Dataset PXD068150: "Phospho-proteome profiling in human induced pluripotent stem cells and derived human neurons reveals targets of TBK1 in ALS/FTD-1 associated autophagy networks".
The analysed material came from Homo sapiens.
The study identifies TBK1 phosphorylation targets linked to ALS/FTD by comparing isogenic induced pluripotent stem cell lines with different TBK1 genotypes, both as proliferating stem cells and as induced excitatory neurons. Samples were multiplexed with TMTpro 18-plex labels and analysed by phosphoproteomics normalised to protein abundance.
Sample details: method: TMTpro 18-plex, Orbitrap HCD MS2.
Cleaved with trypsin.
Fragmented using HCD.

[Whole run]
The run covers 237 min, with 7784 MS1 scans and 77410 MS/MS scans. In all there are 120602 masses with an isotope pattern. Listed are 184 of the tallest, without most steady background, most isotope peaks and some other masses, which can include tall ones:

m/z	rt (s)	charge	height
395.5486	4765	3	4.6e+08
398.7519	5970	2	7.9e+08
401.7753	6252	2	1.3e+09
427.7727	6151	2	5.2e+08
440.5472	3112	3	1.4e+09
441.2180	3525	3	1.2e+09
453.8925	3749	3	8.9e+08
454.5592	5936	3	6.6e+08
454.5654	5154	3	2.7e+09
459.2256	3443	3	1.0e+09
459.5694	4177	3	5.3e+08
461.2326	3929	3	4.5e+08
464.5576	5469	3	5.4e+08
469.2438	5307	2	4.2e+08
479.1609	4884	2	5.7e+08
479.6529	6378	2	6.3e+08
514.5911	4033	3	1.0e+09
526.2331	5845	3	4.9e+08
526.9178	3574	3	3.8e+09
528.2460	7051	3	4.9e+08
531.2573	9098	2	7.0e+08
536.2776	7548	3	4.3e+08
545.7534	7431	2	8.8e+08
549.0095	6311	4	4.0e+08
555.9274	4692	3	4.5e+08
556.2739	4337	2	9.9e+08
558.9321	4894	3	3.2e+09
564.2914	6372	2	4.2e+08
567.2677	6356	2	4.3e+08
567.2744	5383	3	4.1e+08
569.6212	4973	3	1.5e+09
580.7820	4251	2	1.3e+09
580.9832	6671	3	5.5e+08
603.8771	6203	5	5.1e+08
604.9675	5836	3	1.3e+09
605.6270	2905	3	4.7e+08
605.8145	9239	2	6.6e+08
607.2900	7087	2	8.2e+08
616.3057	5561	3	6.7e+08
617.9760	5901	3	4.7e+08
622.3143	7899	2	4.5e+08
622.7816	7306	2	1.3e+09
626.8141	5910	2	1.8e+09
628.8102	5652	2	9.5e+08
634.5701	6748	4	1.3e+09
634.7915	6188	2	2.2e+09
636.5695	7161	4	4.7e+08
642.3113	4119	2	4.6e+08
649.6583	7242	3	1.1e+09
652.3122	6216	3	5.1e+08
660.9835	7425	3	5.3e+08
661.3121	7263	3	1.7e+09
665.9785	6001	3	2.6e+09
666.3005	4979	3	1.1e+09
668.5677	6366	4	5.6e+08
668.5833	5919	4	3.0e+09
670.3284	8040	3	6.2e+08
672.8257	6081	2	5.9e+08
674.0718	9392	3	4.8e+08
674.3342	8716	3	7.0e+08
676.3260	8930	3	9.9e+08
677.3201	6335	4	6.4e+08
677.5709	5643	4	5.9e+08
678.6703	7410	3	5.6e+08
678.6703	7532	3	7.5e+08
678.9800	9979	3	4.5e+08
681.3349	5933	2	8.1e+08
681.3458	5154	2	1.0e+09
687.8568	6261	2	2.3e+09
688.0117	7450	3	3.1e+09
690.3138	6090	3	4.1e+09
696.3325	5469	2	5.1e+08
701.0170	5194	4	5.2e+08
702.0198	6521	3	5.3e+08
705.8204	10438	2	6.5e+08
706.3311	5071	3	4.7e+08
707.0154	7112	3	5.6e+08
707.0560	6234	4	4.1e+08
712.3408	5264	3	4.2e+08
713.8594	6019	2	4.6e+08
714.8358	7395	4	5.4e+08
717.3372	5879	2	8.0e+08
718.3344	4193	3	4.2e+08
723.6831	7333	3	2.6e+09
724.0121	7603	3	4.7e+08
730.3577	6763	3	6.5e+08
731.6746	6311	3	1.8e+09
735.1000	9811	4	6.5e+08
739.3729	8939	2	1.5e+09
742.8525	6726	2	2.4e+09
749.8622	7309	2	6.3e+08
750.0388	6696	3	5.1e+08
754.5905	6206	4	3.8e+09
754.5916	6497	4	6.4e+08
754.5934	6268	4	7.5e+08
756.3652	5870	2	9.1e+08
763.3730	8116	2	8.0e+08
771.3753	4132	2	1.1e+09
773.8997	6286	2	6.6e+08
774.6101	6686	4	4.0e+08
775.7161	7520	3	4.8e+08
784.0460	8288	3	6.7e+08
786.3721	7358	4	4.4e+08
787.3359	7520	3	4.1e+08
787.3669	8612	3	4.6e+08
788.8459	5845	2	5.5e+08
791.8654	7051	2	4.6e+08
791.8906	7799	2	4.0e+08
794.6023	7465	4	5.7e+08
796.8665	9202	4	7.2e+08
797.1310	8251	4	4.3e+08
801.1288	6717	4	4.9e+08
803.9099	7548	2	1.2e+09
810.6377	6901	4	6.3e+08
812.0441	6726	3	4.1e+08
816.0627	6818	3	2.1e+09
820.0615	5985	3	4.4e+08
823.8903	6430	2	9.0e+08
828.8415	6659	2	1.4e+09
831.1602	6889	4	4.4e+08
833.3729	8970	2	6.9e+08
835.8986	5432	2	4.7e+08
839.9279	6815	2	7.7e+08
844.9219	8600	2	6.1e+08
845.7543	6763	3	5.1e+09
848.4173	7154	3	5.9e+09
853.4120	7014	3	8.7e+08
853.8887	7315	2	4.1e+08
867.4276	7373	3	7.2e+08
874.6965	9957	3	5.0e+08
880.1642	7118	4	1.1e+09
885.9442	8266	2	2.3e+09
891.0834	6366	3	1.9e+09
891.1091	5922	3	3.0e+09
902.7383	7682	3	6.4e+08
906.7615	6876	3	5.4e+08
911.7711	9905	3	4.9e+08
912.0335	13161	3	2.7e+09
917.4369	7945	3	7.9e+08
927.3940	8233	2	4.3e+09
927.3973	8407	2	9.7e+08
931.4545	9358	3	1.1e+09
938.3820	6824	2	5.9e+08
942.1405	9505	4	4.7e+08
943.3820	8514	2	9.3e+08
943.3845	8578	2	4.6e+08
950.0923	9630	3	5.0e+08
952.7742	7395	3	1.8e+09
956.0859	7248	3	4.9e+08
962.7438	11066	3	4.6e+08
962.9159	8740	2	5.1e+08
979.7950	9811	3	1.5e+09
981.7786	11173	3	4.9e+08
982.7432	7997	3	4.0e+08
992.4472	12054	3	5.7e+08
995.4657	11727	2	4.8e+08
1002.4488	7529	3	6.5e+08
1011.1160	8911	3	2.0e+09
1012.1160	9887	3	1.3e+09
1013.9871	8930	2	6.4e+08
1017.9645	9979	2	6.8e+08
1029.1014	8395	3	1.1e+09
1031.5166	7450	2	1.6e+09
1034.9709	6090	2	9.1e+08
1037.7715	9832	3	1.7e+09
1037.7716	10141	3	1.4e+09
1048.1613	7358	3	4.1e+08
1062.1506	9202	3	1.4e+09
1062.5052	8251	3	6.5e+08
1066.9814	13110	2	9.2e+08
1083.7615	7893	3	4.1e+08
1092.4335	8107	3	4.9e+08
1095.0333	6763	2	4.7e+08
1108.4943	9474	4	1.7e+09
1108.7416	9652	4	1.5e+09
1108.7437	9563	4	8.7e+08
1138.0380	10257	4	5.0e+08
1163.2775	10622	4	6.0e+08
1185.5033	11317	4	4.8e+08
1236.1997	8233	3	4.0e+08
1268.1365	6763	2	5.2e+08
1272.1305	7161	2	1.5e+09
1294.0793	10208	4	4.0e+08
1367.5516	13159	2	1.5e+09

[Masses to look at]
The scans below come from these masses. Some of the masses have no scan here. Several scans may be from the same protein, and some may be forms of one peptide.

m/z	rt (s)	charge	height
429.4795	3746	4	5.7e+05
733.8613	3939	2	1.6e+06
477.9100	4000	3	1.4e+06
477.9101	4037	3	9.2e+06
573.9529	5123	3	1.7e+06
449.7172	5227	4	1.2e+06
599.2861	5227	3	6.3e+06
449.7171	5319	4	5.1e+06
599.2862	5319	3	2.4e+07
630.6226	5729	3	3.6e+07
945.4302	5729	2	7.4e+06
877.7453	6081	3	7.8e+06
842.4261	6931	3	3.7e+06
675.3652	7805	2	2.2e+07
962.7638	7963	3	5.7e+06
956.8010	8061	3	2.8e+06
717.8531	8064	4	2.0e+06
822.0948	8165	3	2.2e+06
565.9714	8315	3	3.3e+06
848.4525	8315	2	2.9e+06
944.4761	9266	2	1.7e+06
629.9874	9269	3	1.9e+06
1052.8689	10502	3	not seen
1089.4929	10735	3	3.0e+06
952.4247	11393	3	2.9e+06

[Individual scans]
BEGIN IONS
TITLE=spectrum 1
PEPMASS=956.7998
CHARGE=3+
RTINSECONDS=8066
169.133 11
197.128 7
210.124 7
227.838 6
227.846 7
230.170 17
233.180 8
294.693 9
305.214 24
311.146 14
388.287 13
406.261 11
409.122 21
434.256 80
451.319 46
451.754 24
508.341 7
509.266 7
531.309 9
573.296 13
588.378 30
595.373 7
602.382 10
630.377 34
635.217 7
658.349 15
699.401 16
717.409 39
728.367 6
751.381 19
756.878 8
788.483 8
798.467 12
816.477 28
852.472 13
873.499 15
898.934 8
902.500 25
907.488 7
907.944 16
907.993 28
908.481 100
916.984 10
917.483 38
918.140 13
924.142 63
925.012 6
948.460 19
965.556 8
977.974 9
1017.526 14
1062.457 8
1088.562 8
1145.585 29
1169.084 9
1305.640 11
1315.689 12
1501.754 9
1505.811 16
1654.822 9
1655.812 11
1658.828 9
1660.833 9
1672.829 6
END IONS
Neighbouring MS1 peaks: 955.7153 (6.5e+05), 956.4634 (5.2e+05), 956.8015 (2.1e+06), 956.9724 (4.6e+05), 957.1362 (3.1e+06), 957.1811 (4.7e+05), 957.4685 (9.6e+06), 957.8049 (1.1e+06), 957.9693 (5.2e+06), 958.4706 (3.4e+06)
Proposed peptide: [+304.2071]-EPVSVGT[+79.9663]PSEGEGLGADGQEHK[+304.2071], probability 0.95
Source protein: SURP and G-patch domain-containing protein 2 (SUGP2, Q8IX01)
Identified fragments:
169.133,int(PV-CO)
197.128,int(PV)
294.693,y2²⁺
305.214,tag ion
406.261,a1
434.256,b1
451.319,y1
451.754,y5²⁺
509.266,y6²⁺
531.309,b2
573.296,y8²⁺
588.378,y2
602.382,a3
630.377,b3
658.349,y10²⁺
699.401,b4-H2O
717.409,b4
751.381,y12²⁺
788.483,a5
798.467,b5-H2O
816.477,b5
873.499,b6
898.934,y15-H2O²⁺
902.500,y5
907.944,y15²⁺
924.142,precursor-H3PO4³⁺
977.974,y17-H3PO4²⁺
1017.526,y6
1088.562,y7
1145.585,y8
1169.084,y21-H3PO4²⁺
1315.689,y10
1501.754,y12

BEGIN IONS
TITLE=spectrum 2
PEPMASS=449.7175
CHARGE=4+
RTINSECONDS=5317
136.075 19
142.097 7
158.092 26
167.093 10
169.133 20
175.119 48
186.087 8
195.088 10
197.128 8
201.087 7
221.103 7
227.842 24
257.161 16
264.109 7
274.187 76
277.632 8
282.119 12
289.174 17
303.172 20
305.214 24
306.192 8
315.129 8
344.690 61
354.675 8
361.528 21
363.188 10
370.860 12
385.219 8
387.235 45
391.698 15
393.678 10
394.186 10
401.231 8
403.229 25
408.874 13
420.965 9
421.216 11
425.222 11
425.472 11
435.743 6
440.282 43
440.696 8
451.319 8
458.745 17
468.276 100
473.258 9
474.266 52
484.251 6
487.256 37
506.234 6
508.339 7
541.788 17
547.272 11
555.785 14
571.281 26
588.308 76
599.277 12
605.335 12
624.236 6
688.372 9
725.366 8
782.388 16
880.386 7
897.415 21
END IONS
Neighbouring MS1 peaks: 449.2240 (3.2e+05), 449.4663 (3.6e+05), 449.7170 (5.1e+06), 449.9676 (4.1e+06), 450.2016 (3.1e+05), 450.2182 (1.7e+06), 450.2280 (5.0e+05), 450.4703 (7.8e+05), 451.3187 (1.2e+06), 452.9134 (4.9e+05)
Proposed peptide: [+304.2071]-YHT[+79.9663]IN[+0.9840]GHNAEVR, probability 0.90
Source protein: Heterogeneous nuclear ribonucleoproteins A2/B1 (HNRNPA2B1, P22626)
Identified fragments:
136.075,imm. Y
158.092,y1-NH3
167.093,int(GH-CO)
175.119,y1
186.087,int(NA)
195.088,int(GH)
201.087,int(AE)
257.161,y2-NH3
274.187,y2
303.172,b2²⁺
305.214,tag ion
315.129,int(NAE)
344.690,b3-H3PO4²⁺
354.675,y6-NH3²⁺
363.188,y6²⁺
385.219,y3-H2O
391.698,y7²⁺
393.678,b3²⁺
401.231,b4-H3PO4²⁺
403.229,y3
425.222,precursor-H3PO4⁴⁺
425.472,precursor-H3PO4⁴⁺ M+1
440.282,a1
440.696,y8-NH3²⁺
458.745,b5-H3PO4²⁺
468.276,b1
474.266,y4
487.256,b6-H3PO4²⁺
547.272,y10-H3PO4²⁺
555.785,b7-H3PO4²⁺
571.281,y5-NH3
588.308,y5
605.335,b2
688.372,b3-H3PO4
725.366,y6
782.388,y7
880.386,y8-NH3
897.415,y8

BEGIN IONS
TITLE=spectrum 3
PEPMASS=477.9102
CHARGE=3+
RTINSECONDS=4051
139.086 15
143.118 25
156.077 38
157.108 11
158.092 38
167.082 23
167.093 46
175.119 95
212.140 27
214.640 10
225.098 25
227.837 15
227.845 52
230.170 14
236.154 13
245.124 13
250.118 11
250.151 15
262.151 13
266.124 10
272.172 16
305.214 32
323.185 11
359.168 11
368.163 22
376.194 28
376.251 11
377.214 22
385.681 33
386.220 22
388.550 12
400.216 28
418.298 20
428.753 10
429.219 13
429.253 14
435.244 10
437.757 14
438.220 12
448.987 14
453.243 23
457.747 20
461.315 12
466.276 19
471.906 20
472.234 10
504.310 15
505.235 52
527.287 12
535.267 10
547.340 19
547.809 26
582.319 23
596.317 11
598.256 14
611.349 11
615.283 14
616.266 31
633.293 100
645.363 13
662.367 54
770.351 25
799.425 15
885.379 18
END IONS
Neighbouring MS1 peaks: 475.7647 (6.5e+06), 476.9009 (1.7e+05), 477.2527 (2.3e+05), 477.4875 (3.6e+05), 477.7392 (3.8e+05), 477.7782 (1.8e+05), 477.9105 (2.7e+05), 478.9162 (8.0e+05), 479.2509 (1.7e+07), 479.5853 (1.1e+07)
Proposed peptide: [+304.2071]-LEN[+0.9840]HQENSR, probability 0.99
Source protein: Cell growth-regulating nucleolar protein (LYAR, Q9NX58)
Identified fragments:
157.108,y1-H2O
158.092,y1-NH3
175.119,y1
245.124,y2-NH3
262.151,y2
266.124,int(HQ)
305.214,tag ion
359.168,y3-NH3
376.194,y3
385.681,y6²⁺
400.216,b4²⁺
418.298,b1
471.906,precursor-H2O³⁺
472.234,precursor-NH3³⁺
505.235,y4
547.340,b2
615.283,y5-H2O
616.266,y5-NH3
633.293,y5
662.367,b3
770.351,y6
799.425,b4
885.379,y7

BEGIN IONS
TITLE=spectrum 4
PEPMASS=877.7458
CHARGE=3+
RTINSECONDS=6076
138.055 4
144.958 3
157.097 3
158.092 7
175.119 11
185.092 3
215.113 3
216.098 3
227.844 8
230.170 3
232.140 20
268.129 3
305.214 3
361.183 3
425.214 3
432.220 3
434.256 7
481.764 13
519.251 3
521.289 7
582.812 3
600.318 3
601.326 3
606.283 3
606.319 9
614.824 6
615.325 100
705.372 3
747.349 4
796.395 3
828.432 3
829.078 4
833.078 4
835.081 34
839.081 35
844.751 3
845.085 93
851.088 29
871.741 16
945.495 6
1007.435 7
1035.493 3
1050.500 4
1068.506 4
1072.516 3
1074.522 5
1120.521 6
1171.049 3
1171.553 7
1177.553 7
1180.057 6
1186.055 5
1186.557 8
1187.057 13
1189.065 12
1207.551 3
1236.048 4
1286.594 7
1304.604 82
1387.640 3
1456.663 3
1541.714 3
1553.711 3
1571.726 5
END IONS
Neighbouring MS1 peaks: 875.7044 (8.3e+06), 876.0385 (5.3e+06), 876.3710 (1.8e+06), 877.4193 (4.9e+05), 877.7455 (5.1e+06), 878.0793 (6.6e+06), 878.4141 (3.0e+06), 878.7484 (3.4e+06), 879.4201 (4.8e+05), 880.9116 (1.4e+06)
Proposed peptide: [+304.2071]-ESPSTRPST[+79.9663]PSLEGSQSSAEGR, probability 0.85; [+304.2071]-ESPSTRPS[+79.9663]TPSLEGSQSSAEGR, probability 0.15
Source protein: Pleckstrin homology domain-containing family G member 6 (PLEKHG6, Q3KR16)
Identified fragments (best match):
157.097,int(SP-CO)
158.092,y1-NH3
175.119,y1
185.092,int(SP)
215.113,y2-NH3
216.098,int(SQ)
232.140,y2
305.214,tag ion
361.183,y3
432.220,y4
434.256,b1
481.764,b6²⁺
519.251,y5
521.289,b2
606.283,y6
615.325,b9-H3PO4²⁺
705.372,b4
747.349,b11-H2O²⁺
828.432,b13-H3PO4²⁺
845.085,precursor-H3PO4³⁺
871.741,precursor-H2O³⁺
945.495,b6-NH3
1007.435,y10
1050.500,y21-H3PO4²⁺
1120.521,y11
1207.551,y12
1286.594,y13-H2O
1304.604,y13
1387.640,y14-H3PO4
1571.726,y16-H3PO4

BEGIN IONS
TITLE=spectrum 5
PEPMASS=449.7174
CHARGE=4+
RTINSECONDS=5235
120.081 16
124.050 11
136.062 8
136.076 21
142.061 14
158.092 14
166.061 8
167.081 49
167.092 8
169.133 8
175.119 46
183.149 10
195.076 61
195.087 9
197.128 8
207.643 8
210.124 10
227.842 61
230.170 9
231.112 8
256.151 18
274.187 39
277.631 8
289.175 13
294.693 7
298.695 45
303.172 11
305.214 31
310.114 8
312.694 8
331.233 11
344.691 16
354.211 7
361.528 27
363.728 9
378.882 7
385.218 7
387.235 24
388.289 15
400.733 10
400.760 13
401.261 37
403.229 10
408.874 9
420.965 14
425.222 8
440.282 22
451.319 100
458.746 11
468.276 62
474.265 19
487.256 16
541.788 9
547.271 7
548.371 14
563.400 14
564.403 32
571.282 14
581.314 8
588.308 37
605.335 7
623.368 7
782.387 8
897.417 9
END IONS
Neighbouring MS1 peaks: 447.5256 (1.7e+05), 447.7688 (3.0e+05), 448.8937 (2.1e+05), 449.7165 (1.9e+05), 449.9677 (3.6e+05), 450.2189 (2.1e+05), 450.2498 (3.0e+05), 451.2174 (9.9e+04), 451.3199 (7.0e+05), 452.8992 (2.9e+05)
The same precursor as scan 2. Recurring here: that scan's b2²⁺, y1, y2, y3, y4, y5, y7 and y8.
Proposed peptide: [+304.2071]-YHT[+79.9663]IN[+0.9840]GHNAEVR, probability 0.90
Source protein: Heterogeneous nuclear ribonucleoproteins A2/B1 (HNRNPA2B1, P22626)
Identified fragments:
136.076,imm. Y
158.092,y1-NH3
175.119,y1
274.187,y2
303.172,b2²⁺
305.214,tag ion
310.114,int(N[+0.9840]GH)
344.691,b3-H3PO4²⁺
385.218,y3-H2O
403.229,y3
425.222,precursor-H3PO4⁴⁺
440.282,a1
458.746,b5-H3PO4²⁺
468.276,b1
474.265,y4
487.256,b6-H3PO4²⁺
547.271,y10-H3PO4²⁺
571.282,y5-NH3
588.308,y5
605.335,b2
782.387,y7
897.417,y8

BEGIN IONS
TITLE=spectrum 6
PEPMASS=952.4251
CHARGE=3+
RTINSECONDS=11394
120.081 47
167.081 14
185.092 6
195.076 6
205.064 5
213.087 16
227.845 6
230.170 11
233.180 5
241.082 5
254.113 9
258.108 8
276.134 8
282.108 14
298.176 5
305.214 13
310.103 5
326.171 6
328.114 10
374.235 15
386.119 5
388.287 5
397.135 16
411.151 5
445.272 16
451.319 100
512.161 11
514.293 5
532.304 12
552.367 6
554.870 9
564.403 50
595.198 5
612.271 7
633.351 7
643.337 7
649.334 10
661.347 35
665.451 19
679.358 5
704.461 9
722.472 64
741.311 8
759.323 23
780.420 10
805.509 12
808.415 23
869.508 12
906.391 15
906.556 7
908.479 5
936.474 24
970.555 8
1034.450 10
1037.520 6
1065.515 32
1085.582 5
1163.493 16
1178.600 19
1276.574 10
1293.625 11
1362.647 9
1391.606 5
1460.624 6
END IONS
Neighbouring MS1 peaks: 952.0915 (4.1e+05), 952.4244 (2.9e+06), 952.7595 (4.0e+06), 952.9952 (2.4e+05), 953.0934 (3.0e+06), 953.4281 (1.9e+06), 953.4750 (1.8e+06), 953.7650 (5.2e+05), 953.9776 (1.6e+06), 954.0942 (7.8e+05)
Proposed peptide: [+304.2071]-S[+79.9663]ASEFQELDS[+79.9663]PDDTM[+15.9949]GTIK[+304.2071], probability 0.99
Source protein: Mitogen-activated protein kinase kinase kinase kinase 2 (MAP4K2, Q12851)
Identified fragments:
120.081,imm. F
185.092,int(PD-CO)
205.064,int(M[+15.9949]G)
213.087,int(PD)
258.108,int(QE)
276.134,int(FQ)
305.214,tag ion
328.114,int(PDD)
445.272,b2-H3PO4
451.319,y1
532.304,b3-H3PO4
564.403,y2
612.271,b3-H2O
649.334,y9²⁺
661.347,b4-H3PO4
665.451,y3
704.461,y4-H2O
722.472,y4
741.311,b4-H2O
759.323,b4
805.509,y5-CH4SO
808.415,b5-H3PO4
869.508,y5
906.391,b5
906.556,y6-CH4SO
936.474,b6-H3PO4
970.555,y6
1034.450,b6
1065.515,b7-H3PO4
1085.582,y7
1163.493,b7
1178.600,b8-H3PO4
1276.574,b8
1293.625,b9-H3PO4
1391.606,b9
1460.624,b10-H3PO4

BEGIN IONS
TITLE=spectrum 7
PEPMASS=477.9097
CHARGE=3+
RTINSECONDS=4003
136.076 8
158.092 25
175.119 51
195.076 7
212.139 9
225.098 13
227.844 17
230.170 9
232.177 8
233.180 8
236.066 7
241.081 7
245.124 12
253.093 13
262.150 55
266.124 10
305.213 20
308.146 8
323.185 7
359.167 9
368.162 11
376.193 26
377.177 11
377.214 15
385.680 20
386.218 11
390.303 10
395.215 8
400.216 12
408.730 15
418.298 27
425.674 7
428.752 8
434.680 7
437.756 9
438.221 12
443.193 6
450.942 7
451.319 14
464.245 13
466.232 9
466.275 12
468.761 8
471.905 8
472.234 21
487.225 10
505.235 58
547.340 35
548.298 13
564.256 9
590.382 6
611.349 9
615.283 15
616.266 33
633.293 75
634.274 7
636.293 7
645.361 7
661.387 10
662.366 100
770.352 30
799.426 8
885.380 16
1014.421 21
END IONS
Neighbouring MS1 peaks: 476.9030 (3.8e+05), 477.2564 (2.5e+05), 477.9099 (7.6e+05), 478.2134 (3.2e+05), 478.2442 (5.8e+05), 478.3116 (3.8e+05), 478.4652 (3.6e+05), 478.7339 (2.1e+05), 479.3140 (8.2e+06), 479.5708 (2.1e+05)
Same precursor as scan 3. The peaks in common include scan 3's y1, y2, y3, y4, y5, y6, y6²⁺ and y7.
Proposed peptide: [+304.2071]-LEN[+0.9840]HQENSR, probability 0.99
Source protein: Cell growth-regulating nucleolar protein (LYAR, Q9NX58)
Identified fragments:
158.092,y1-NH3
175.119,y1
225.098,int(N[+0.9840]H-CO)
245.124,y2-NH3
253.093,int(N[+0.9840]H)
262.150,y2
266.124,int(HQ)
305.213,tag ion
308.146,y5-H2O²⁺
359.167,y3-NH3
376.193,y3
385.680,y6²⁺
390.303,a1
400.216,b4²⁺
418.298,b1
434.680,y7-NH3²⁺
443.193,y7²⁺
464.245,b5²⁺
471.905,precursor-H2O³⁺
472.234,precursor-NH3³⁺
487.225,y4-H2O
505.235,y4
547.340,b2
615.283,y5-H2O
616.266,y5-NH3
633.293,y5
662.366,b3
770.352,y6
799.426,b4
885.380,y7
1014.421,y8

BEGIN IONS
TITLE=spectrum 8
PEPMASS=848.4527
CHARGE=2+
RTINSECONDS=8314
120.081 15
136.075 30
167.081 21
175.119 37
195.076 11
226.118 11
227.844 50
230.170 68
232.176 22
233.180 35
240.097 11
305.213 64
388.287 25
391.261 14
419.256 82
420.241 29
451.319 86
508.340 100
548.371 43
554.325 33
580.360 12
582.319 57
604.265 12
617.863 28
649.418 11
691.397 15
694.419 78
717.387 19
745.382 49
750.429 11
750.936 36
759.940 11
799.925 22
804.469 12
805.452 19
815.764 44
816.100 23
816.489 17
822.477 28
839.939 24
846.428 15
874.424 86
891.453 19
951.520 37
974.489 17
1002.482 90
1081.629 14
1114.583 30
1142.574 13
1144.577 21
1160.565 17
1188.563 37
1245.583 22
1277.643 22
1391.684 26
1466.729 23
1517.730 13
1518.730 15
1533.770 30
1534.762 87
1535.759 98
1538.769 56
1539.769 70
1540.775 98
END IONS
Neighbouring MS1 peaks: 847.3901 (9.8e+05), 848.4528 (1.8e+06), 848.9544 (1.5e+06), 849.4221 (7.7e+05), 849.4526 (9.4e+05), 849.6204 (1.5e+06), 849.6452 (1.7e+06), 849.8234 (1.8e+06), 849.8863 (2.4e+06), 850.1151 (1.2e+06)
Proposed peptide: [+304.2071]-NYYEQWGK[+304.2071], probability 0.99
Source protein: Heterogeneous nuclear ribonucleoproteins A2/B1 (HNRNPA2B1, P22626)
Identified fragments:
136.075,imm. Y
305.213,tag ion
391.261,a1
419.256,b1
451.319,y1
508.340,y2
554.325,a2
582.319,b2
694.419,y3
717.387,a3
745.382,b3
804.469,y4-H2O
805.452,y4-NH3
822.477,y4
839.939,precursor-NH3²⁺
846.428,a4
874.424,b4
951.520,y5
974.489,a5
1002.482,b5
1114.583,y6
1160.565,a6
1188.563,b6
1245.583,b7
1277.643,y7

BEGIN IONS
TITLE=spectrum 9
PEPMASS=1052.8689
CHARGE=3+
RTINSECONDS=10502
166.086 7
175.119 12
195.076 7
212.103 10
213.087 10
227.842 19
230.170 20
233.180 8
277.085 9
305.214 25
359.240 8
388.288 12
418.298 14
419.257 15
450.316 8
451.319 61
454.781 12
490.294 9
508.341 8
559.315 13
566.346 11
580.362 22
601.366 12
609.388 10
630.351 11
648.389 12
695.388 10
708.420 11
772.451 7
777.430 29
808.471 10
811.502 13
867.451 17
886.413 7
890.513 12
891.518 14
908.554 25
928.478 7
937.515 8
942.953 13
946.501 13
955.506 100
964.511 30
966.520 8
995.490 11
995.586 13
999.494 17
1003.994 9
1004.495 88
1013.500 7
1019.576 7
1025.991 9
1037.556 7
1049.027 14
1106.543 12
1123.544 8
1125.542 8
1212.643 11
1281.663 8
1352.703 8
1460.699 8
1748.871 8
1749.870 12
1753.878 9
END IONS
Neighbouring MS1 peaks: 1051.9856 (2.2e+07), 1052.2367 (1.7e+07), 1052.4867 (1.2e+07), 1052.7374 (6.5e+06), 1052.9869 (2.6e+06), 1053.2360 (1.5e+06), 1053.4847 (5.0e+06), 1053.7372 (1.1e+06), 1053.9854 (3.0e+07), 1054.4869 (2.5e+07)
Proposed peptide: [+304.2071]-QAFTDVATGSLGQGLGAAC[+57.0215]GM[+15.9949]AYTGK[+304.2071], probability 0.90
Source protein: Transketolase (TKT, P29401)
Identified fragments:
305.214,tag ion
451.319,y1
508.341,y2
609.388,y3
772.451,y4
867.451,b5
966.520,b6
1037.556,b7

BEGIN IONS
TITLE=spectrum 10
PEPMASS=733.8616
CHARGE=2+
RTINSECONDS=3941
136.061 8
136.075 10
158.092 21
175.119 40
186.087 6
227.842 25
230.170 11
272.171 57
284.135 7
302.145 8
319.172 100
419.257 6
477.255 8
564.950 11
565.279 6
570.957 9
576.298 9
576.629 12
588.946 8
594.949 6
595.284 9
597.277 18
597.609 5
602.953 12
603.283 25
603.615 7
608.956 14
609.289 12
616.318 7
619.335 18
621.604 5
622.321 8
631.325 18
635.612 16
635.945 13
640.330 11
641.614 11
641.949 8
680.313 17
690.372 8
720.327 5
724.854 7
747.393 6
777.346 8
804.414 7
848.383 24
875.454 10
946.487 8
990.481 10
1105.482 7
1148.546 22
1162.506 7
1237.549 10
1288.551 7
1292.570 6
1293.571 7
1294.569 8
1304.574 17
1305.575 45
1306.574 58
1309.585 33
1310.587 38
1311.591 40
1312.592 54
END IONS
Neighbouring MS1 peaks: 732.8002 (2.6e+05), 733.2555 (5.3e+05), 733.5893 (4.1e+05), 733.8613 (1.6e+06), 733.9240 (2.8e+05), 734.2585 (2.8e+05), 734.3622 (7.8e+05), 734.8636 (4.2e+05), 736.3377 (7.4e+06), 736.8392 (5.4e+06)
Proposed peptide: [+304.2071]-GGAEAGGAASDGSR, probability 0.99
Source protein: Junction-mediating and -regulatory protein (JMY, Q8N9B5)
Identified fragments:
158.092,y1-NH3
175.119,y1
186.087,int(AGG)
302.145,y3-NH3
319.172,y3
419.257,b2
619.335,b4
690.372,b5
720.327,y8
724.854,precursor-H2O²⁺
747.393,b6
777.346,y9
804.414,b7
848.383,y10
875.454,b8
946.487,b9
1105.482,y13
1148.546,b11

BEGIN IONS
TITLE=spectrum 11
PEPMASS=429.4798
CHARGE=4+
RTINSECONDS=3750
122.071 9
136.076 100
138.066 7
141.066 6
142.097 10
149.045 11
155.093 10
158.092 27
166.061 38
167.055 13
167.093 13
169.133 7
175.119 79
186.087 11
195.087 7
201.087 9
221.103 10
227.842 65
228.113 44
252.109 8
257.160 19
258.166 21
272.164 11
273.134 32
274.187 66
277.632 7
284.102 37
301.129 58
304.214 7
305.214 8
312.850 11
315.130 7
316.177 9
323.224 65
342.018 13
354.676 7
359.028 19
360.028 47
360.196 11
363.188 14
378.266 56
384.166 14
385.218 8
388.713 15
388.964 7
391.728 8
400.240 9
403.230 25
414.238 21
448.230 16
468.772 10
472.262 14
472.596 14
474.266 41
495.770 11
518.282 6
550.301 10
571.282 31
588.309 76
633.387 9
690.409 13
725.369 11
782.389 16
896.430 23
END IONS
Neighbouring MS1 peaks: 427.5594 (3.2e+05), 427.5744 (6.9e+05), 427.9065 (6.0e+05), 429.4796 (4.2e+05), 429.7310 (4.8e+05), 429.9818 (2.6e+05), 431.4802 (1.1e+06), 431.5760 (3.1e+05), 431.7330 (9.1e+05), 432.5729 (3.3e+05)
Against scan 5, this peptide measures about 80.95 Da lighter. The peaks in common include that scan's y1, y2, y3, y4, y5 and y7.
Proposed peptide: [+304.2071]-YHTINGHNAEVR, probability 0.99
Source protein: Heterogeneous nuclear ribonucleoproteins A2/B1 (HNRNPA2B1, P22626)
Identified fragments:
136.076,imm. Y
158.092,y1-NH3
175.119,y1
257.160,y2-NH3
274.187,y2
305.214,tag ion
315.130,int(NAE)
354.676,y6-NH3²⁺
363.188,y6²⁺
385.218,y3-H2O
403.230,y3
474.266,y4
495.770,b6²⁺
571.282,y5-NH3
588.309,y5
725.369,y6
782.389,y7
896.430,y8

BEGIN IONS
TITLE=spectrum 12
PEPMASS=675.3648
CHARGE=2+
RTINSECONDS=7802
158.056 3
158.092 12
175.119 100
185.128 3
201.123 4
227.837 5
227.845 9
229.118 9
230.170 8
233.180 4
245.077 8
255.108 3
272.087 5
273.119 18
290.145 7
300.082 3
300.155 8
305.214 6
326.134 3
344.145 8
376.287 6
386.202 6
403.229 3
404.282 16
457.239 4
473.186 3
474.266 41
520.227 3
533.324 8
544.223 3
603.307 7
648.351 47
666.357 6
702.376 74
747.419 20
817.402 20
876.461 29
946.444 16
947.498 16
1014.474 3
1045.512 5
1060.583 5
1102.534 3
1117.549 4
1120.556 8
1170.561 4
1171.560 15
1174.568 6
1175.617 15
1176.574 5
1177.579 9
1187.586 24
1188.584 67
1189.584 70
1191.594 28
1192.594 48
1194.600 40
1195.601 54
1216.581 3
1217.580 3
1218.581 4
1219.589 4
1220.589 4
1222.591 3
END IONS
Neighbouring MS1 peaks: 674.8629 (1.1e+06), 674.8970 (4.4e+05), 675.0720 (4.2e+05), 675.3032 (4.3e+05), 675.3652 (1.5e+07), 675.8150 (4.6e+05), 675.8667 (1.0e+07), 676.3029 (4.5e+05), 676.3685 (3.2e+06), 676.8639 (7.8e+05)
Proposed peptide: [+304.2071]-VEDVEALDR, probability 0.99
Source protein: Glycogen phosphorylase, brain form (PYGB, P11216)
Identified fragments:
158.092,y1-NH3
175.119,y1
185.128,int(AL)
201.123,int(VE-CO)
229.118,int(VE)
245.077,int(ED)
273.119,y2-NH3
290.145,y2
300.155,int(VEA)
305.214,tag ion
326.134,int(EDV-H2O)
344.145,int(EDV)
376.287,a1
386.202,y3-NH3
403.229,y3
404.282,b1
457.239,y4-NH3
473.186,int(EDVE)
474.266,y4
533.324,b2
603.307,y5
648.351,b3
666.357,precursor-H2O²⁺
702.376,y6
747.419,b4
817.402,y7
876.461,b5
946.444,y8
947.498,b6
1060.583,b7
1175.617,b8

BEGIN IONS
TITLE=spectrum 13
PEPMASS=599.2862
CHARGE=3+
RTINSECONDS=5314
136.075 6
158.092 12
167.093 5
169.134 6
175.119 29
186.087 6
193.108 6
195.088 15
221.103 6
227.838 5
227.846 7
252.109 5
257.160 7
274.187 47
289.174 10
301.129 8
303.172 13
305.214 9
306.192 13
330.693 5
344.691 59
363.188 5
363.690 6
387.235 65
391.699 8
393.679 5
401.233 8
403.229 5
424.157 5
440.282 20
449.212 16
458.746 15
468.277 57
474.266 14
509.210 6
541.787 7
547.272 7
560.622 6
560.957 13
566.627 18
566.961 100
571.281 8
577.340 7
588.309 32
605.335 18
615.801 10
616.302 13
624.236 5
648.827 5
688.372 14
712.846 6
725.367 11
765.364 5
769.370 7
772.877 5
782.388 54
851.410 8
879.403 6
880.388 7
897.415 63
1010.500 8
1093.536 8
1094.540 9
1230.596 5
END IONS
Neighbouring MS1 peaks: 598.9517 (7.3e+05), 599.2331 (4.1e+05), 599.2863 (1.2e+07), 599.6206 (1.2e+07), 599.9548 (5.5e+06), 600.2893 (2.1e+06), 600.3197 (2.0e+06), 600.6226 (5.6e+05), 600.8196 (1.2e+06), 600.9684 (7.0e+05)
The same neutral mass as scan 5, at another charge. The peaks in common include scan 5's b2²⁺, y1, y2, y3, y4, y5, y7 and y8.
Proposed peptide: [+304.2071]-YHT[+79.9663]IN[+0.9840]GHNAEVR, probability 0.90
Source protein: Heterogeneous nuclear ribonucleoproteins A2/B1 (HNRNPA2B1, P22626)
Identified fragments:
136.075,imm. Y
158.092,y1-NH3
167.093,int(GH-CO)
175.119,y1
186.087,int(NA)
195.088,int(GH)
252.109,int(HN)
257.160,y2-NH3
274.187,y2
303.172,b2²⁺
305.214,tag ion
344.691,b3-H3PO4²⁺
363.188,y6²⁺
391.699,y7²⁺
393.679,b3²⁺
401.233,b4-H3PO4²⁺
403.229,y3
424.157,int(N[+0.9840]GHN)
440.282,a1
449.212,y8²⁺
458.746,b5-H3PO4²⁺
468.277,b1
474.266,y4
547.272,y10-H3PO4²⁺
566.627,precursor-H3PO4³⁺
571.281,y5-NH3
577.340,a2
588.309,y5
605.335,b2
615.801,y11-H3PO4²⁺
616.302,y11-H3PO4²⁺ M+1
688.372,b3-H3PO4
712.846,b10-H3PO4²⁺
725.367,y6
765.364,y7-NH3
782.388,y7
879.403,y8-H2O
880.388,y8-NH3
897.415,y8
1010.500,y9
1093.536,y10-H3PO4
1094.540,y10-H3PO4 M+1
1230.596,y11-H3PO4

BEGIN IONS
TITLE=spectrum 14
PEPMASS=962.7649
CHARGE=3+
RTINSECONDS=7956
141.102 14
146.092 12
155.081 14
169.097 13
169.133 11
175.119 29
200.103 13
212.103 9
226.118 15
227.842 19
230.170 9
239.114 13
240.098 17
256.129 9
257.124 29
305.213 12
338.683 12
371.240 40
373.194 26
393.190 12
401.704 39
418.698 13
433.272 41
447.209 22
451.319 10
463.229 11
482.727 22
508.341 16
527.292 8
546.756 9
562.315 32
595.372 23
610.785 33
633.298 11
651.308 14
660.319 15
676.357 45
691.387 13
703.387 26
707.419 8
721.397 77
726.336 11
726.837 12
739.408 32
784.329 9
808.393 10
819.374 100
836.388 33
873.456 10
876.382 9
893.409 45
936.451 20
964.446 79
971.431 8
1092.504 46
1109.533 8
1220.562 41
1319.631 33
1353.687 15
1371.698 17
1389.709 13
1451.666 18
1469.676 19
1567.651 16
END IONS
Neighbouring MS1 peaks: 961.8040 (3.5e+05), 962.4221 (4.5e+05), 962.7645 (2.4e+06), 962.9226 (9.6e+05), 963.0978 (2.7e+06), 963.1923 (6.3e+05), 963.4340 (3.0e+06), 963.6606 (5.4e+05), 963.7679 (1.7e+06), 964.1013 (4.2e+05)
Proposed peptide: [+304.2071]-QENC[+57.0215]GAQQVPAGPGTST[+79.9663]PPSS[+79.9663]PVR, probability 0.55; [+304.2071]-QENC[+57.0215]GAQQVPAGPGTS[+79.9663]TPPSS[+79.9663]PVR, probability 0.25; [+304.2071]-QENC[+57.0215]GAQQVPAGPGT[+79.9663]STPPSS[+79.9663]PVR, probability 0.10; [+304.2071]-QENC[+57.0215]GAQQVPAGPGTST[+79.9663]PPS[+79.9663]SPVR, probability 0.05
Source protein: tRNA-dihydrouridine(47) synthase [NAD(P)(+)]-like (DUS3L, Q96G46)
Identified fragments (best match):
141.102,int(PA-CO)
155.081,int(GP)
169.097,int(PA)
175.119,y1
200.103,int(AQ)
212.103,int(GPG)
226.118,int(PAG)
256.129,int(PGT)
257.124,int(QQ)
305.213,tag ion
371.240,y3
433.272,b1
527.292,y5-H3PO4
562.315,b2
676.357,b3
721.397,y7-H3PO4
784.329,y15²⁺
808.393,a4
819.374,y7
836.388,b4
876.382,b5-NH3
893.409,b5
936.451,a6
964.446,b6
1092.504,b7
1220.562,b8
1319.631,b9
1469.676,y15-H3PO4
1567.651,y15

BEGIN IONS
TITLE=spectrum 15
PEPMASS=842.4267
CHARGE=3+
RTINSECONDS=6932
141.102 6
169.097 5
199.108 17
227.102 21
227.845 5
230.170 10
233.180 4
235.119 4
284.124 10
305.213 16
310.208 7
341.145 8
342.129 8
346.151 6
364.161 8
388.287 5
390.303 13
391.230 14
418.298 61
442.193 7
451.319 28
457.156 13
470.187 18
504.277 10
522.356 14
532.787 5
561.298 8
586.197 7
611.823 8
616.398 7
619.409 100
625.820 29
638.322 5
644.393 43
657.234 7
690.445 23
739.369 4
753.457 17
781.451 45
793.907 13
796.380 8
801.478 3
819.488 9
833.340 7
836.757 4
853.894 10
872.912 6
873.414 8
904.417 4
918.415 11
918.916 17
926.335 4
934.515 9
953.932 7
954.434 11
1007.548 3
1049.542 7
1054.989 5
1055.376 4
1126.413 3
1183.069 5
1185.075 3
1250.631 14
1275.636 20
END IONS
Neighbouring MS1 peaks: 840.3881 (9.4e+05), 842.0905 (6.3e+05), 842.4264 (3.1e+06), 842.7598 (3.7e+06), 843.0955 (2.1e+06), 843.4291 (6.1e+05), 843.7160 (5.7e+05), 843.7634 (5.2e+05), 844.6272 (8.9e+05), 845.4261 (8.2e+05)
Proposed peptide: [+304.2071]-LPEHPEGGEPEDDEAPAK[+304.2071], probability 0.99
Source protein: Cell growth-regulating nucleolar protein (LYAR, Q9NX58)
Identified fragments:
141.102,int(AP-CO)
169.097,int(AP)
199.108,int(PE-CO)
227.102,int(PE)
235.119,int(HP)
284.124,int(PEG)
305.213,tag ion
310.208,y3²⁺
341.145,int(PEGG)
342.129,int(PED)
346.151,int(PEH-H2O)
364.161,int(PEH)
390.303,a1
391.230,b4²⁺
418.298,b1
451.319,y1
457.156,int(PEDD)
470.187,int(PEGGE)
504.277,b6²⁺
522.356,y2
532.787,b7²⁺
561.298,b8²⁺
586.197,int(PEDDE)
616.398,a3
619.409,y3
625.820,b9²⁺
638.322,y9²⁺
644.393,b3
657.234,int(PEDDEA)
690.445,y4
753.457,a4
781.451,b4
796.380,b12²⁺
801.478,y5-H2O
819.488,y5
836.757,precursor-NH3³⁺
853.894,b13²⁺
872.912,y14²⁺
873.414,y14²⁺ M+1
918.415,b14²⁺
918.916,b14²⁺ M+1
934.515,y6
953.932,b15²⁺
954.434,b15²⁺ M+1
1007.548,b6
1049.542,y7
1250.631,b9
1275.636,y9

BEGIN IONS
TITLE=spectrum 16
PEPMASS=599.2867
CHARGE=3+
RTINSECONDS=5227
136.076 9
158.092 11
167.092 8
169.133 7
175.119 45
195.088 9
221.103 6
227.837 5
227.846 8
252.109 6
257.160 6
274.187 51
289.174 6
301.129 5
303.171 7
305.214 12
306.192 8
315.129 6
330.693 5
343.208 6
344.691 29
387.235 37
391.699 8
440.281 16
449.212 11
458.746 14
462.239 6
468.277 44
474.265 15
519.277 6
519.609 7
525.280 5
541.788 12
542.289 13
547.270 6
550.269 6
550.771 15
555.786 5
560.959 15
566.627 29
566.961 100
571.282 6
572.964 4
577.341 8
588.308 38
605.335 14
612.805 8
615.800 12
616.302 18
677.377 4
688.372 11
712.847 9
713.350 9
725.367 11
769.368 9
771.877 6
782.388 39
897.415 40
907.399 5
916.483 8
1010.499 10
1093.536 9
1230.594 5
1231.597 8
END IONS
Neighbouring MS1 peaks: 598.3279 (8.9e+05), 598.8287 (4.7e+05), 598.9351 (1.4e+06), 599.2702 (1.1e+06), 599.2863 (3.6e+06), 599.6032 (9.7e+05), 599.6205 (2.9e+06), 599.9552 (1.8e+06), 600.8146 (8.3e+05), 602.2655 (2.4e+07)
The same precursor as scan 13. Shared peaks include that scan's y4, y5, y6, y7, y7²⁺, y8, y8²⁺ and y9.
Proposed peptide: [+304.2071]-YHT[+79.9663]IN[+0.9840]GHNAEVR, probability 0.90
Source protein: Heterogeneous nuclear ribonucleoproteins A2/B1 (HNRNPA2B1, P22626)
Identified fragments:
136.076,imm. Y
158.092,y1-NH3
167.092,int(GH-CO)
175.119,y1
195.088,int(GH)
252.109,int(HN)
257.160,y2-NH3
274.187,y2
303.171,b2²⁺
305.214,tag ion
315.129,int(NAE)
344.691,b3-H3PO4²⁺
391.699,y7²⁺
440.281,a1
449.212,y8²⁺
458.746,b5-H3PO4²⁺
468.277,b1
474.265,y4
547.270,y10-H3PO4²⁺
555.786,b7-H3PO4²⁺
566.627,precursor-H3PO4³⁺
571.282,y5-NH3
577.341,a2
588.308,y5
605.335,b2
612.805,b8-H3PO4²⁺
615.800,y11-H3PO4²⁺
616.302,y11-H3PO4²⁺ M+1
688.372,b3-H3PO4
712.847,b10-H3PO4²⁺
713.350,b10-H3PO4²⁺ M+1
725.367,y6
782.388,y7
897.415,y8
916.483,b5-H3PO4
1010.499,y9
1093.536,y10-H3PO4
1230.594,y11-H3PO4

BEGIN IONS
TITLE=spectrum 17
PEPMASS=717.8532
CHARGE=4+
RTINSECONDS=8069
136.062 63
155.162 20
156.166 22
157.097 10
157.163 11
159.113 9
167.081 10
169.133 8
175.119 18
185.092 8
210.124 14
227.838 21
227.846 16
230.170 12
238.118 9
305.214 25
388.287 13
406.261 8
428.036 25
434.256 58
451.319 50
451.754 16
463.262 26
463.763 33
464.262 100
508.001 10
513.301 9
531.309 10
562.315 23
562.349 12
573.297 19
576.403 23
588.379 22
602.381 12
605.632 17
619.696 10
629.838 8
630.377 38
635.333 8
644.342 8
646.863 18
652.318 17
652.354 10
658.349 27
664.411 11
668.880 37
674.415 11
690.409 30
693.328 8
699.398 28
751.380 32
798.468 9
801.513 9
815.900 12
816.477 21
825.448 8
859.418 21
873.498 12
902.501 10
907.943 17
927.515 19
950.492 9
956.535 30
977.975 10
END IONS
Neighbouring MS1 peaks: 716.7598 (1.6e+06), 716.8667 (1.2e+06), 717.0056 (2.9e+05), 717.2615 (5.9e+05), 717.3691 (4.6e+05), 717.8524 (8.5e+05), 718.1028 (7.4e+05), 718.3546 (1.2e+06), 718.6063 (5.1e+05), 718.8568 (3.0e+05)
Same neutral mass as scan 1, in a different charge state and at about the same time. The peaks in common include that scan's y1, y2, y5, y5²⁺, y8²⁺, y10²⁺, y12²⁺ and y15²⁺.
Proposed peptide: [+304.2071]-EPVSVGT[+79.9663]PSEGEGLGADGQEHK[+304.2071], probability 0.90
Source protein: SURP and G-patch domain-containing protein 2 (SUGP2, Q8IX01)
Identified fragments:
305.214,tag ion
406.261,a1
434.256,b1
451.319,y1
451.754,y5²⁺
513.301,b2-H2O
531.309,b2
573.297,y8²⁺
588.379,y2
602.381,a3
605.632,y15³⁺
629.838,y9²⁺
630.377,b3
658.349,y10²⁺
699.398,b4-H2O
751.380,y12²⁺
798.468,b5-H2O
815.900,y13²⁺
816.477,b5
859.418,y14²⁺
873.498,b6
902.501,y5
907.943,y15²⁺
956.535,b7-H3PO4
977.975,y17-H3PO4²⁺

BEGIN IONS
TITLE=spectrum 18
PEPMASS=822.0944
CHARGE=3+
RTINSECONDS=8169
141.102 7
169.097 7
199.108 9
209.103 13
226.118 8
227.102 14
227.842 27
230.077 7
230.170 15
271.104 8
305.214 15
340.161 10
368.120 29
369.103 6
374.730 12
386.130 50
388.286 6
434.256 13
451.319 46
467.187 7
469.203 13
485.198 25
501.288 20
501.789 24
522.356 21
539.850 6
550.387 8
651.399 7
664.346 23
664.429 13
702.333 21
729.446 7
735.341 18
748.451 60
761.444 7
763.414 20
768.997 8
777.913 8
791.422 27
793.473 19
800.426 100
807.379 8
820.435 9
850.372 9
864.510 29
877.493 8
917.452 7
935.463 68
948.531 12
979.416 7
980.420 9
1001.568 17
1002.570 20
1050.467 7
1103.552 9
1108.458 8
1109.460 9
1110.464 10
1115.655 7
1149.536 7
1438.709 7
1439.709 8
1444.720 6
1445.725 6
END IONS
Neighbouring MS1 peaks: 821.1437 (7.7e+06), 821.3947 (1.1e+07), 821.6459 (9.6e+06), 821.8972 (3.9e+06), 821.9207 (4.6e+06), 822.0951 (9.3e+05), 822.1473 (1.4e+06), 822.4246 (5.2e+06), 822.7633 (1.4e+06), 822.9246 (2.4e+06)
Proposed peptide: [+304.2071]-ETEVGDPAGNELAEPEAK[+304.2071], probability 0.99
Source protein: tRNA-dihydrouridine(47) synthase [NAD(P)(+)]-like (DUS3L, Q96G46)
Identified fragments:
226.118,int(PAG)
305.214,tag ion
340.161,int(PAGN)
374.730,y4²⁺
434.256,b1
451.319,y1
469.203,int(PAGNE)
522.356,y2
651.399,y3
664.346,b3
748.451,y4
763.414,b4
820.435,b5
877.493,y5
917.452,b6-H2O
935.463,b6
948.531,y6
1103.552,b8

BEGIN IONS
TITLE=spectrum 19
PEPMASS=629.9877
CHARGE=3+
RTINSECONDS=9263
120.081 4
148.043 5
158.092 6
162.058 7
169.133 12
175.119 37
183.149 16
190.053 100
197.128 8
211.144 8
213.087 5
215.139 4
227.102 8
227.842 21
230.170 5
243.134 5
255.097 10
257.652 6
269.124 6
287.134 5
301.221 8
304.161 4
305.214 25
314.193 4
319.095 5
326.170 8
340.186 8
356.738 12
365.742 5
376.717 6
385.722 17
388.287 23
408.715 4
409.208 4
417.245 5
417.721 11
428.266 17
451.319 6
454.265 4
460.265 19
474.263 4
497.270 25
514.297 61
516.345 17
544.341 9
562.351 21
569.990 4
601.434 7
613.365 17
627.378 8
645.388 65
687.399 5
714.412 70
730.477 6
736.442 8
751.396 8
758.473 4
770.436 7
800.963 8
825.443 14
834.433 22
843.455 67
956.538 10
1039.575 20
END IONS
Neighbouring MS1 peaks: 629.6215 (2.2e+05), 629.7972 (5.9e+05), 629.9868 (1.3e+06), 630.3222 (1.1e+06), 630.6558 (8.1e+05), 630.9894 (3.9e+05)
Proposed peptide: [+42.0106]-M[+15.9949]EK[+304.2071]T[+79.9663]LETVPLER, probability 0.99
Source protein: Heterogeneous nuclear ribonucleoproteins A2/B1 (HNRNPA2B1, P22626)
Identified fragments:
158.092,y1-NH3
162.058,a1
169.133,int(VP-CO)
175.119,y1
183.149,int(PL-CO)
190.053,b1
197.128,int(VP)
211.144,int(PL)
215.139,int(LE-CO)
243.134,int(LE)
255.097,b2-CH4SO
257.652,y4²⁺
287.134,y2-NH3
304.161,y2
305.214,tag ion
319.095,b2
340.186,int(PLE)
417.245,y3
417.721,b4-H3PO4²⁺
474.263,b5-H3PO4²⁺
497.270,y4-NH3
514.297,y4
544.341,int(EK[+304.2071]-H2O)
562.351,int(EK[+304.2071])
613.365,y5
687.399,b3-CH4SO
714.412,y6
736.442,y10-H3PO4²⁺
751.396,b3
800.963,y11-H3PO4²⁺
825.443,y7-H2O
834.433,b4-H3PO4
843.455,y7
956.538,y8
1039.575,y9-H3PO4

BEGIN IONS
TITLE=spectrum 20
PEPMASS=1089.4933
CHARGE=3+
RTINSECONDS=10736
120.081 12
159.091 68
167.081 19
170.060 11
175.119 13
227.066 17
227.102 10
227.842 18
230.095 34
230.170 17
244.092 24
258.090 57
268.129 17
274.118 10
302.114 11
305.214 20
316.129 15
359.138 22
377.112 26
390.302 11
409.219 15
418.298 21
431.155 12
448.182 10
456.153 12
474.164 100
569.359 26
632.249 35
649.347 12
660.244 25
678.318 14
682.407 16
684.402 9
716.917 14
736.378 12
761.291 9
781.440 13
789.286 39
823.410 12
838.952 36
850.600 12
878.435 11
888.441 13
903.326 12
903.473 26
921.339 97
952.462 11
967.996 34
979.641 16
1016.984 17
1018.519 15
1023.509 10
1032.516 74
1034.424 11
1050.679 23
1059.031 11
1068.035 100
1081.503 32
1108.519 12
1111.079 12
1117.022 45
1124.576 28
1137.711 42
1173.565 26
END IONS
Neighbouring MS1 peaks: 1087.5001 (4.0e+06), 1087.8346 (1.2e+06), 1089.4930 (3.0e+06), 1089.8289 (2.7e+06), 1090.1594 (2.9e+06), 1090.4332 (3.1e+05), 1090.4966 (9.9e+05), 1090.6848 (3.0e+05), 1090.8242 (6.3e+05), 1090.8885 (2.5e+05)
Proposed peptide: [+304.2071]-IK[+304.2071]EASPES[+79.9663]EDEEEALPC[+57.0215]TDWEN, probability 0.99
Source protein: Junction-mediating and -regulatory protein (JMY, Q8N9B5)
Identified fragments:
159.091,imm. W
227.102,int(PE)
230.095,int(PC[+57.0215]-CO)
244.092,y2-H2O
258.090,int(PC[+57.0215])
274.118,int(DW-CO)
302.114,int(DW)
305.214,tag ion
316.129,int(WE)
359.138,int(PC[+57.0215]T)
377.112,int(C[+57.0215]TD)
390.302,a1
418.298,b1
431.155,y3-NH3
448.182,y3
474.164,int(PC[+57.0215]TD)
569.359,b5²⁺
660.244,int(PC[+57.0215]TDW)
682.407,b7²⁺
716.917,b8-H3PO4²⁺
781.440,b9-H3PO4²⁺
789.286,int(PC[+57.0215]TDWE)
838.952,b10-H3PO4²⁺
850.600,b2
903.326,y7-H2O
903.473,b11-H3PO4²⁺
921.339,y7
952.462,b11²⁺
967.996,b12-H3PO4²⁺
979.641,b3
1016.984,b12²⁺
1032.516,b13-H3PO4²⁺
1034.424,y8
1050.679,b4
1068.035,b14-H3PO4²⁺
1081.503,b13²⁺
1108.519,b14-NH3²⁺
1117.022,b14²⁺
1124.576,b15-H3PO4²⁺
1137.711,b5
1173.565,b15²⁺

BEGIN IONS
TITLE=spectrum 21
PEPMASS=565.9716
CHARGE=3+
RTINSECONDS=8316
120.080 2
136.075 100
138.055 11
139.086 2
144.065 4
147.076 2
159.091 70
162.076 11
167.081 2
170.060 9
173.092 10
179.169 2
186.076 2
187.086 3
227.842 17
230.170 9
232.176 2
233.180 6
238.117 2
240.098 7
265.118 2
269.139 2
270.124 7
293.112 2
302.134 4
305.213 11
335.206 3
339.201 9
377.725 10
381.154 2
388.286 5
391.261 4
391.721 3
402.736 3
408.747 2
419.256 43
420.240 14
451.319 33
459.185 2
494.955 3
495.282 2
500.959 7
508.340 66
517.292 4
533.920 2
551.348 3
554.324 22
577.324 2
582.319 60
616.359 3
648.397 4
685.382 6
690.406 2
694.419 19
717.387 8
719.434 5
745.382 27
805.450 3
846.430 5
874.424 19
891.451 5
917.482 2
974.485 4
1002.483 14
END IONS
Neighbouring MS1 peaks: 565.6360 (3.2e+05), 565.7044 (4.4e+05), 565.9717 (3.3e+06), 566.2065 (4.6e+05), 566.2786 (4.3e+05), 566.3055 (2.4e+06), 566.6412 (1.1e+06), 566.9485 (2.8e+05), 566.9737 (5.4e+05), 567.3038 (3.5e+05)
The same neutral mass as scan 8, in a different charge state and at about the same time. Shared peaks include scan 8's b1, b2, b3, b4, b5, y1, y2 and y3.
Proposed peptide: [+304.2071]-NYYEQWGK[+304.2071], probability 0.99
Source protein: Heterogeneous nuclear ribonucleoproteins A2/B1 (HNRNPA2B1, P22626)
Identified fragments:
136.075,imm. Y
159.091,imm. W
265.118,int(YE-CO)
293.112,int(YE)
305.213,tag ion
339.201,y3-NH3²⁺
391.261,a1
419.256,b1
451.319,y1
508.340,y2
554.324,a2
582.319,b2
694.419,y3
717.387,a3
745.382,b3
805.450,y4-NH3
846.430,a4
874.424,b4
974.485,a5
1002.483,b5

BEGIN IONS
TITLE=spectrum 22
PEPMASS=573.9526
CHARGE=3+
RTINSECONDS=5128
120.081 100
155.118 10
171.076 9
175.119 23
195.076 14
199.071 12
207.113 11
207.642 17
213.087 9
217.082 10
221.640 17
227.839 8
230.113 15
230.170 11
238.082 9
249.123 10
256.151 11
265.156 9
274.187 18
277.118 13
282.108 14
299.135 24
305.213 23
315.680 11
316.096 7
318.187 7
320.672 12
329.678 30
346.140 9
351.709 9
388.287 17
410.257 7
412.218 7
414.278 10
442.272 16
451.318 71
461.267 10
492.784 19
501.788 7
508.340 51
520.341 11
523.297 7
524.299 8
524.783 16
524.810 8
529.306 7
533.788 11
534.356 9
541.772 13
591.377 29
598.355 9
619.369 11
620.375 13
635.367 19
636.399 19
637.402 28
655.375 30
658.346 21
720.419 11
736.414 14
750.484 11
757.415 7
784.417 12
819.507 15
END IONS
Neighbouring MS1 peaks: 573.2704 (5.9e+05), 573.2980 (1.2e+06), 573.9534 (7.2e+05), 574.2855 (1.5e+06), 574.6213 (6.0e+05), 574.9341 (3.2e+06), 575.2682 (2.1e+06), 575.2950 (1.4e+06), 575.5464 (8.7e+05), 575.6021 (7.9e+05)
Proposed peptide: [+304.2071]-HSEVETDS[+79.9663]K[+304.2071], probability 0.98
Source protein: Cell growth-regulating nucleolar protein (LYAR, Q9NX58)
Identified fragments:
221.640,b1²⁺
256.151,b2-H2O²⁺
265.156,b2²⁺
305.213,tag ion
318.187,y3-H3PO4²⁺
320.672,b3-H2O²⁺
329.678,b3²⁺
414.278,a1
442.272,b1
451.318,y1
520.341,y2-H3PO4
529.306,b2
635.367,y3-H3PO4
658.346,b3
736.414,y4-H3PO4
757.415,b4

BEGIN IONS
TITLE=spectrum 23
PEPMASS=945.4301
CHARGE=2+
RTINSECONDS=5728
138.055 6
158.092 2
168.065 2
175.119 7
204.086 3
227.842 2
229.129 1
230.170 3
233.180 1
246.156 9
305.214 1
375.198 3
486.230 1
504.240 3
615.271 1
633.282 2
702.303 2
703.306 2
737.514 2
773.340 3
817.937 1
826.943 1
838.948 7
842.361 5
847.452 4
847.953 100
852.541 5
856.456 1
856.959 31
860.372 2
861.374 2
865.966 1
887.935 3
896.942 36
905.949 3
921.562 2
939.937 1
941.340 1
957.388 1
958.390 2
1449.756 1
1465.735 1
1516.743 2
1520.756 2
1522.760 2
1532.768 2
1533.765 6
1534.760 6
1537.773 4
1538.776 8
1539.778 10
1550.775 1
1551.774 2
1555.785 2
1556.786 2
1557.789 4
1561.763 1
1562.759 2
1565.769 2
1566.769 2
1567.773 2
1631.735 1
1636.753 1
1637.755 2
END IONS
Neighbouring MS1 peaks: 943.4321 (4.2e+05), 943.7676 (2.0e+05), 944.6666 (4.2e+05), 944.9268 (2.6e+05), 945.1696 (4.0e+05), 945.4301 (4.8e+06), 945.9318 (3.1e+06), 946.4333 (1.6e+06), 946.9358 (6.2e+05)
Proposed peptide: [+304.2071]-K[+304.2071]DS[+79.9663]AS[+79.9663]EEEAR, probability 0.90
Source protein: Cell growth-regulating nucleolar protein (LYAR, Q9NX58)
Identified fragments:
158.092,y1-NH3
175.119,y1
229.129,y2-NH3
246.156,y2
305.214,tag ion
375.198,y3
486.230,y4-H2O
504.240,y4
615.271,y5-H2O
633.282,y5
702.303,y6-H3PO4
737.514,b1
773.340,y7-H3PO4
852.541,b2
921.562,b3-H3PO4

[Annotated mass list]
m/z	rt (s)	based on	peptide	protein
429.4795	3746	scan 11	[+304.2071]-YHTINGHNAEVR	HNRNPA2B1
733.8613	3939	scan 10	[+304.2071]-GGAEAGGAASDGSR	JMY
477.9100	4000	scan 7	[+304.2071]-LEN[+0.9840]HQENSR	LYAR
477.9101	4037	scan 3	[+304.2071]-LEN[+0.9840]HQENSR	LYAR
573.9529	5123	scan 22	[+304.2071]-HSEVETDS[+79.9663]K[+304.2071]	LYAR
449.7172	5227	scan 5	[+304.2071]-YHT[+79.9663]IN[+0.9840]GHNAEVR	HNRNPA2B1
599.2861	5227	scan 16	[+304.2071]-YHT[+79.9663]IN[+0.9840]GHNAEVR	HNRNPA2B1
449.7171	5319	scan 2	[+304.2071]-YHT[+79.9663]IN[+0.9840]GHNAEVR	HNRNPA2B1
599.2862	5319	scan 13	[+304.2071]-YHT[+79.9663]IN[+0.9840]GHNAEVR	HNRNPA2B1
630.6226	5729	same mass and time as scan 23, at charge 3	[+304.2071]-K[+304.2071]DS[+79.9663]AS[+79.9663]EEEAR	LYAR
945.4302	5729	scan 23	[+304.2071]-K[+304.2071]DS[+79.9663]AS[+79.9663]EEEAR	LYAR
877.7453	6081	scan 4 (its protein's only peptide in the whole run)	[+304.2071]-ESPSTRPST[+79.9663]PSLEGSQSSAEGR (site uncertain)	PLEKHG6 (rests on one peptide)
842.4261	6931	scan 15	[+304.2071]-LPEHPEGGEPEDDEAPAK[+304.2071]	LYAR
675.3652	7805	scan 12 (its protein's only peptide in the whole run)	[+304.2071]-VEDVEALDR	PYGB (rests on one peptide)
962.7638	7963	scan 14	[+304.2071]-QENC[+57.0215]GAQQVPAGPGTST[+79.9663]PPSS[+79.9663]PVR (site uncertain)	DUS3L
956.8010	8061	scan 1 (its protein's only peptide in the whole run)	[+304.2071]-EPVSVGT[+79.9663]PSEGEGLGADGQEHK[+304.2071]	SUGP2 (rests on one peptide)
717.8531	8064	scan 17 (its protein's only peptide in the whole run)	[+304.2071]-EPVSVGT[+79.9663]PSEGEGLGADGQEHK[+304.2071]	SUGP2 (rests on one peptide)
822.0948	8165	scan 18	[+304.2071]-ETEVGDPAGNELAEPEAK[+304.2071]	DUS3L
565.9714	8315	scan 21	[+304.2071]-NYYEQWGK[+304.2071]	HNRNPA2B1
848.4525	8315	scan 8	[+304.2071]-NYYEQWGK[+304.2071]	HNRNPA2B1
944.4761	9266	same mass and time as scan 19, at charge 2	[+42.0106]-M[+15.9949]EK[+304.2071]T[+79.9663]LETVPLER	HNRNPA2B1
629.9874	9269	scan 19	[+42.0106]-M[+15.9949]EK[+304.2071]T[+79.9663]LETVPLER	HNRNPA2B1
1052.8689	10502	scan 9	[+304.2071]-QAFTDVATGSLGQGLGAAC[+57.0215]GM[+15.9949]AYTGK[+304.2071]	TKT
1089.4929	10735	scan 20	[+304.2071]-IK[+304.2071]EASPES[+79.9663]EDEEEALPC[+57.0215]TDWEN	JMY
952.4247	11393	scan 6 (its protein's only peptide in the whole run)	[+304.2071]-S[+79.9663]ASEFQELDS[+79.9663]PDDTM[+15.9949]GTIK[+304.2071]	MAP4K2 (rests on one peptide)

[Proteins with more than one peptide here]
- Scans 2, 5, 8, 11, 13, 16, 19 and 21: 3 peptides of Heterogeneous nuclear ribonucleoproteins A2/B1 (HNRNPA2B1, P22626). These scans cover residues 1-12, 39-46 and 174-185 of its 353 residues.
- Scans 3, 7, 15, 22 and 23: 4 peptides of Cell growth-regulating nucleolar protein (LYAR, Q9NX58). These scans cover residues 208-216, 256-265, 275-283 and 289-306 of its 379 residues.
- Scans 10 and 20: 2 peptides of Junction-mediating and -regulatory protein (JMY, Q8N9B5). These scans cover residues 66-79 and 967-988 of its 988 residues.
- Scans 14 and 18: 2 peptides of tRNA-dihydrouridine(47) synthase [NAD(P)(+)]-like (DUS3L, Q96G46). These scans cover residues 56-73 and 257-280 of its 650 residues.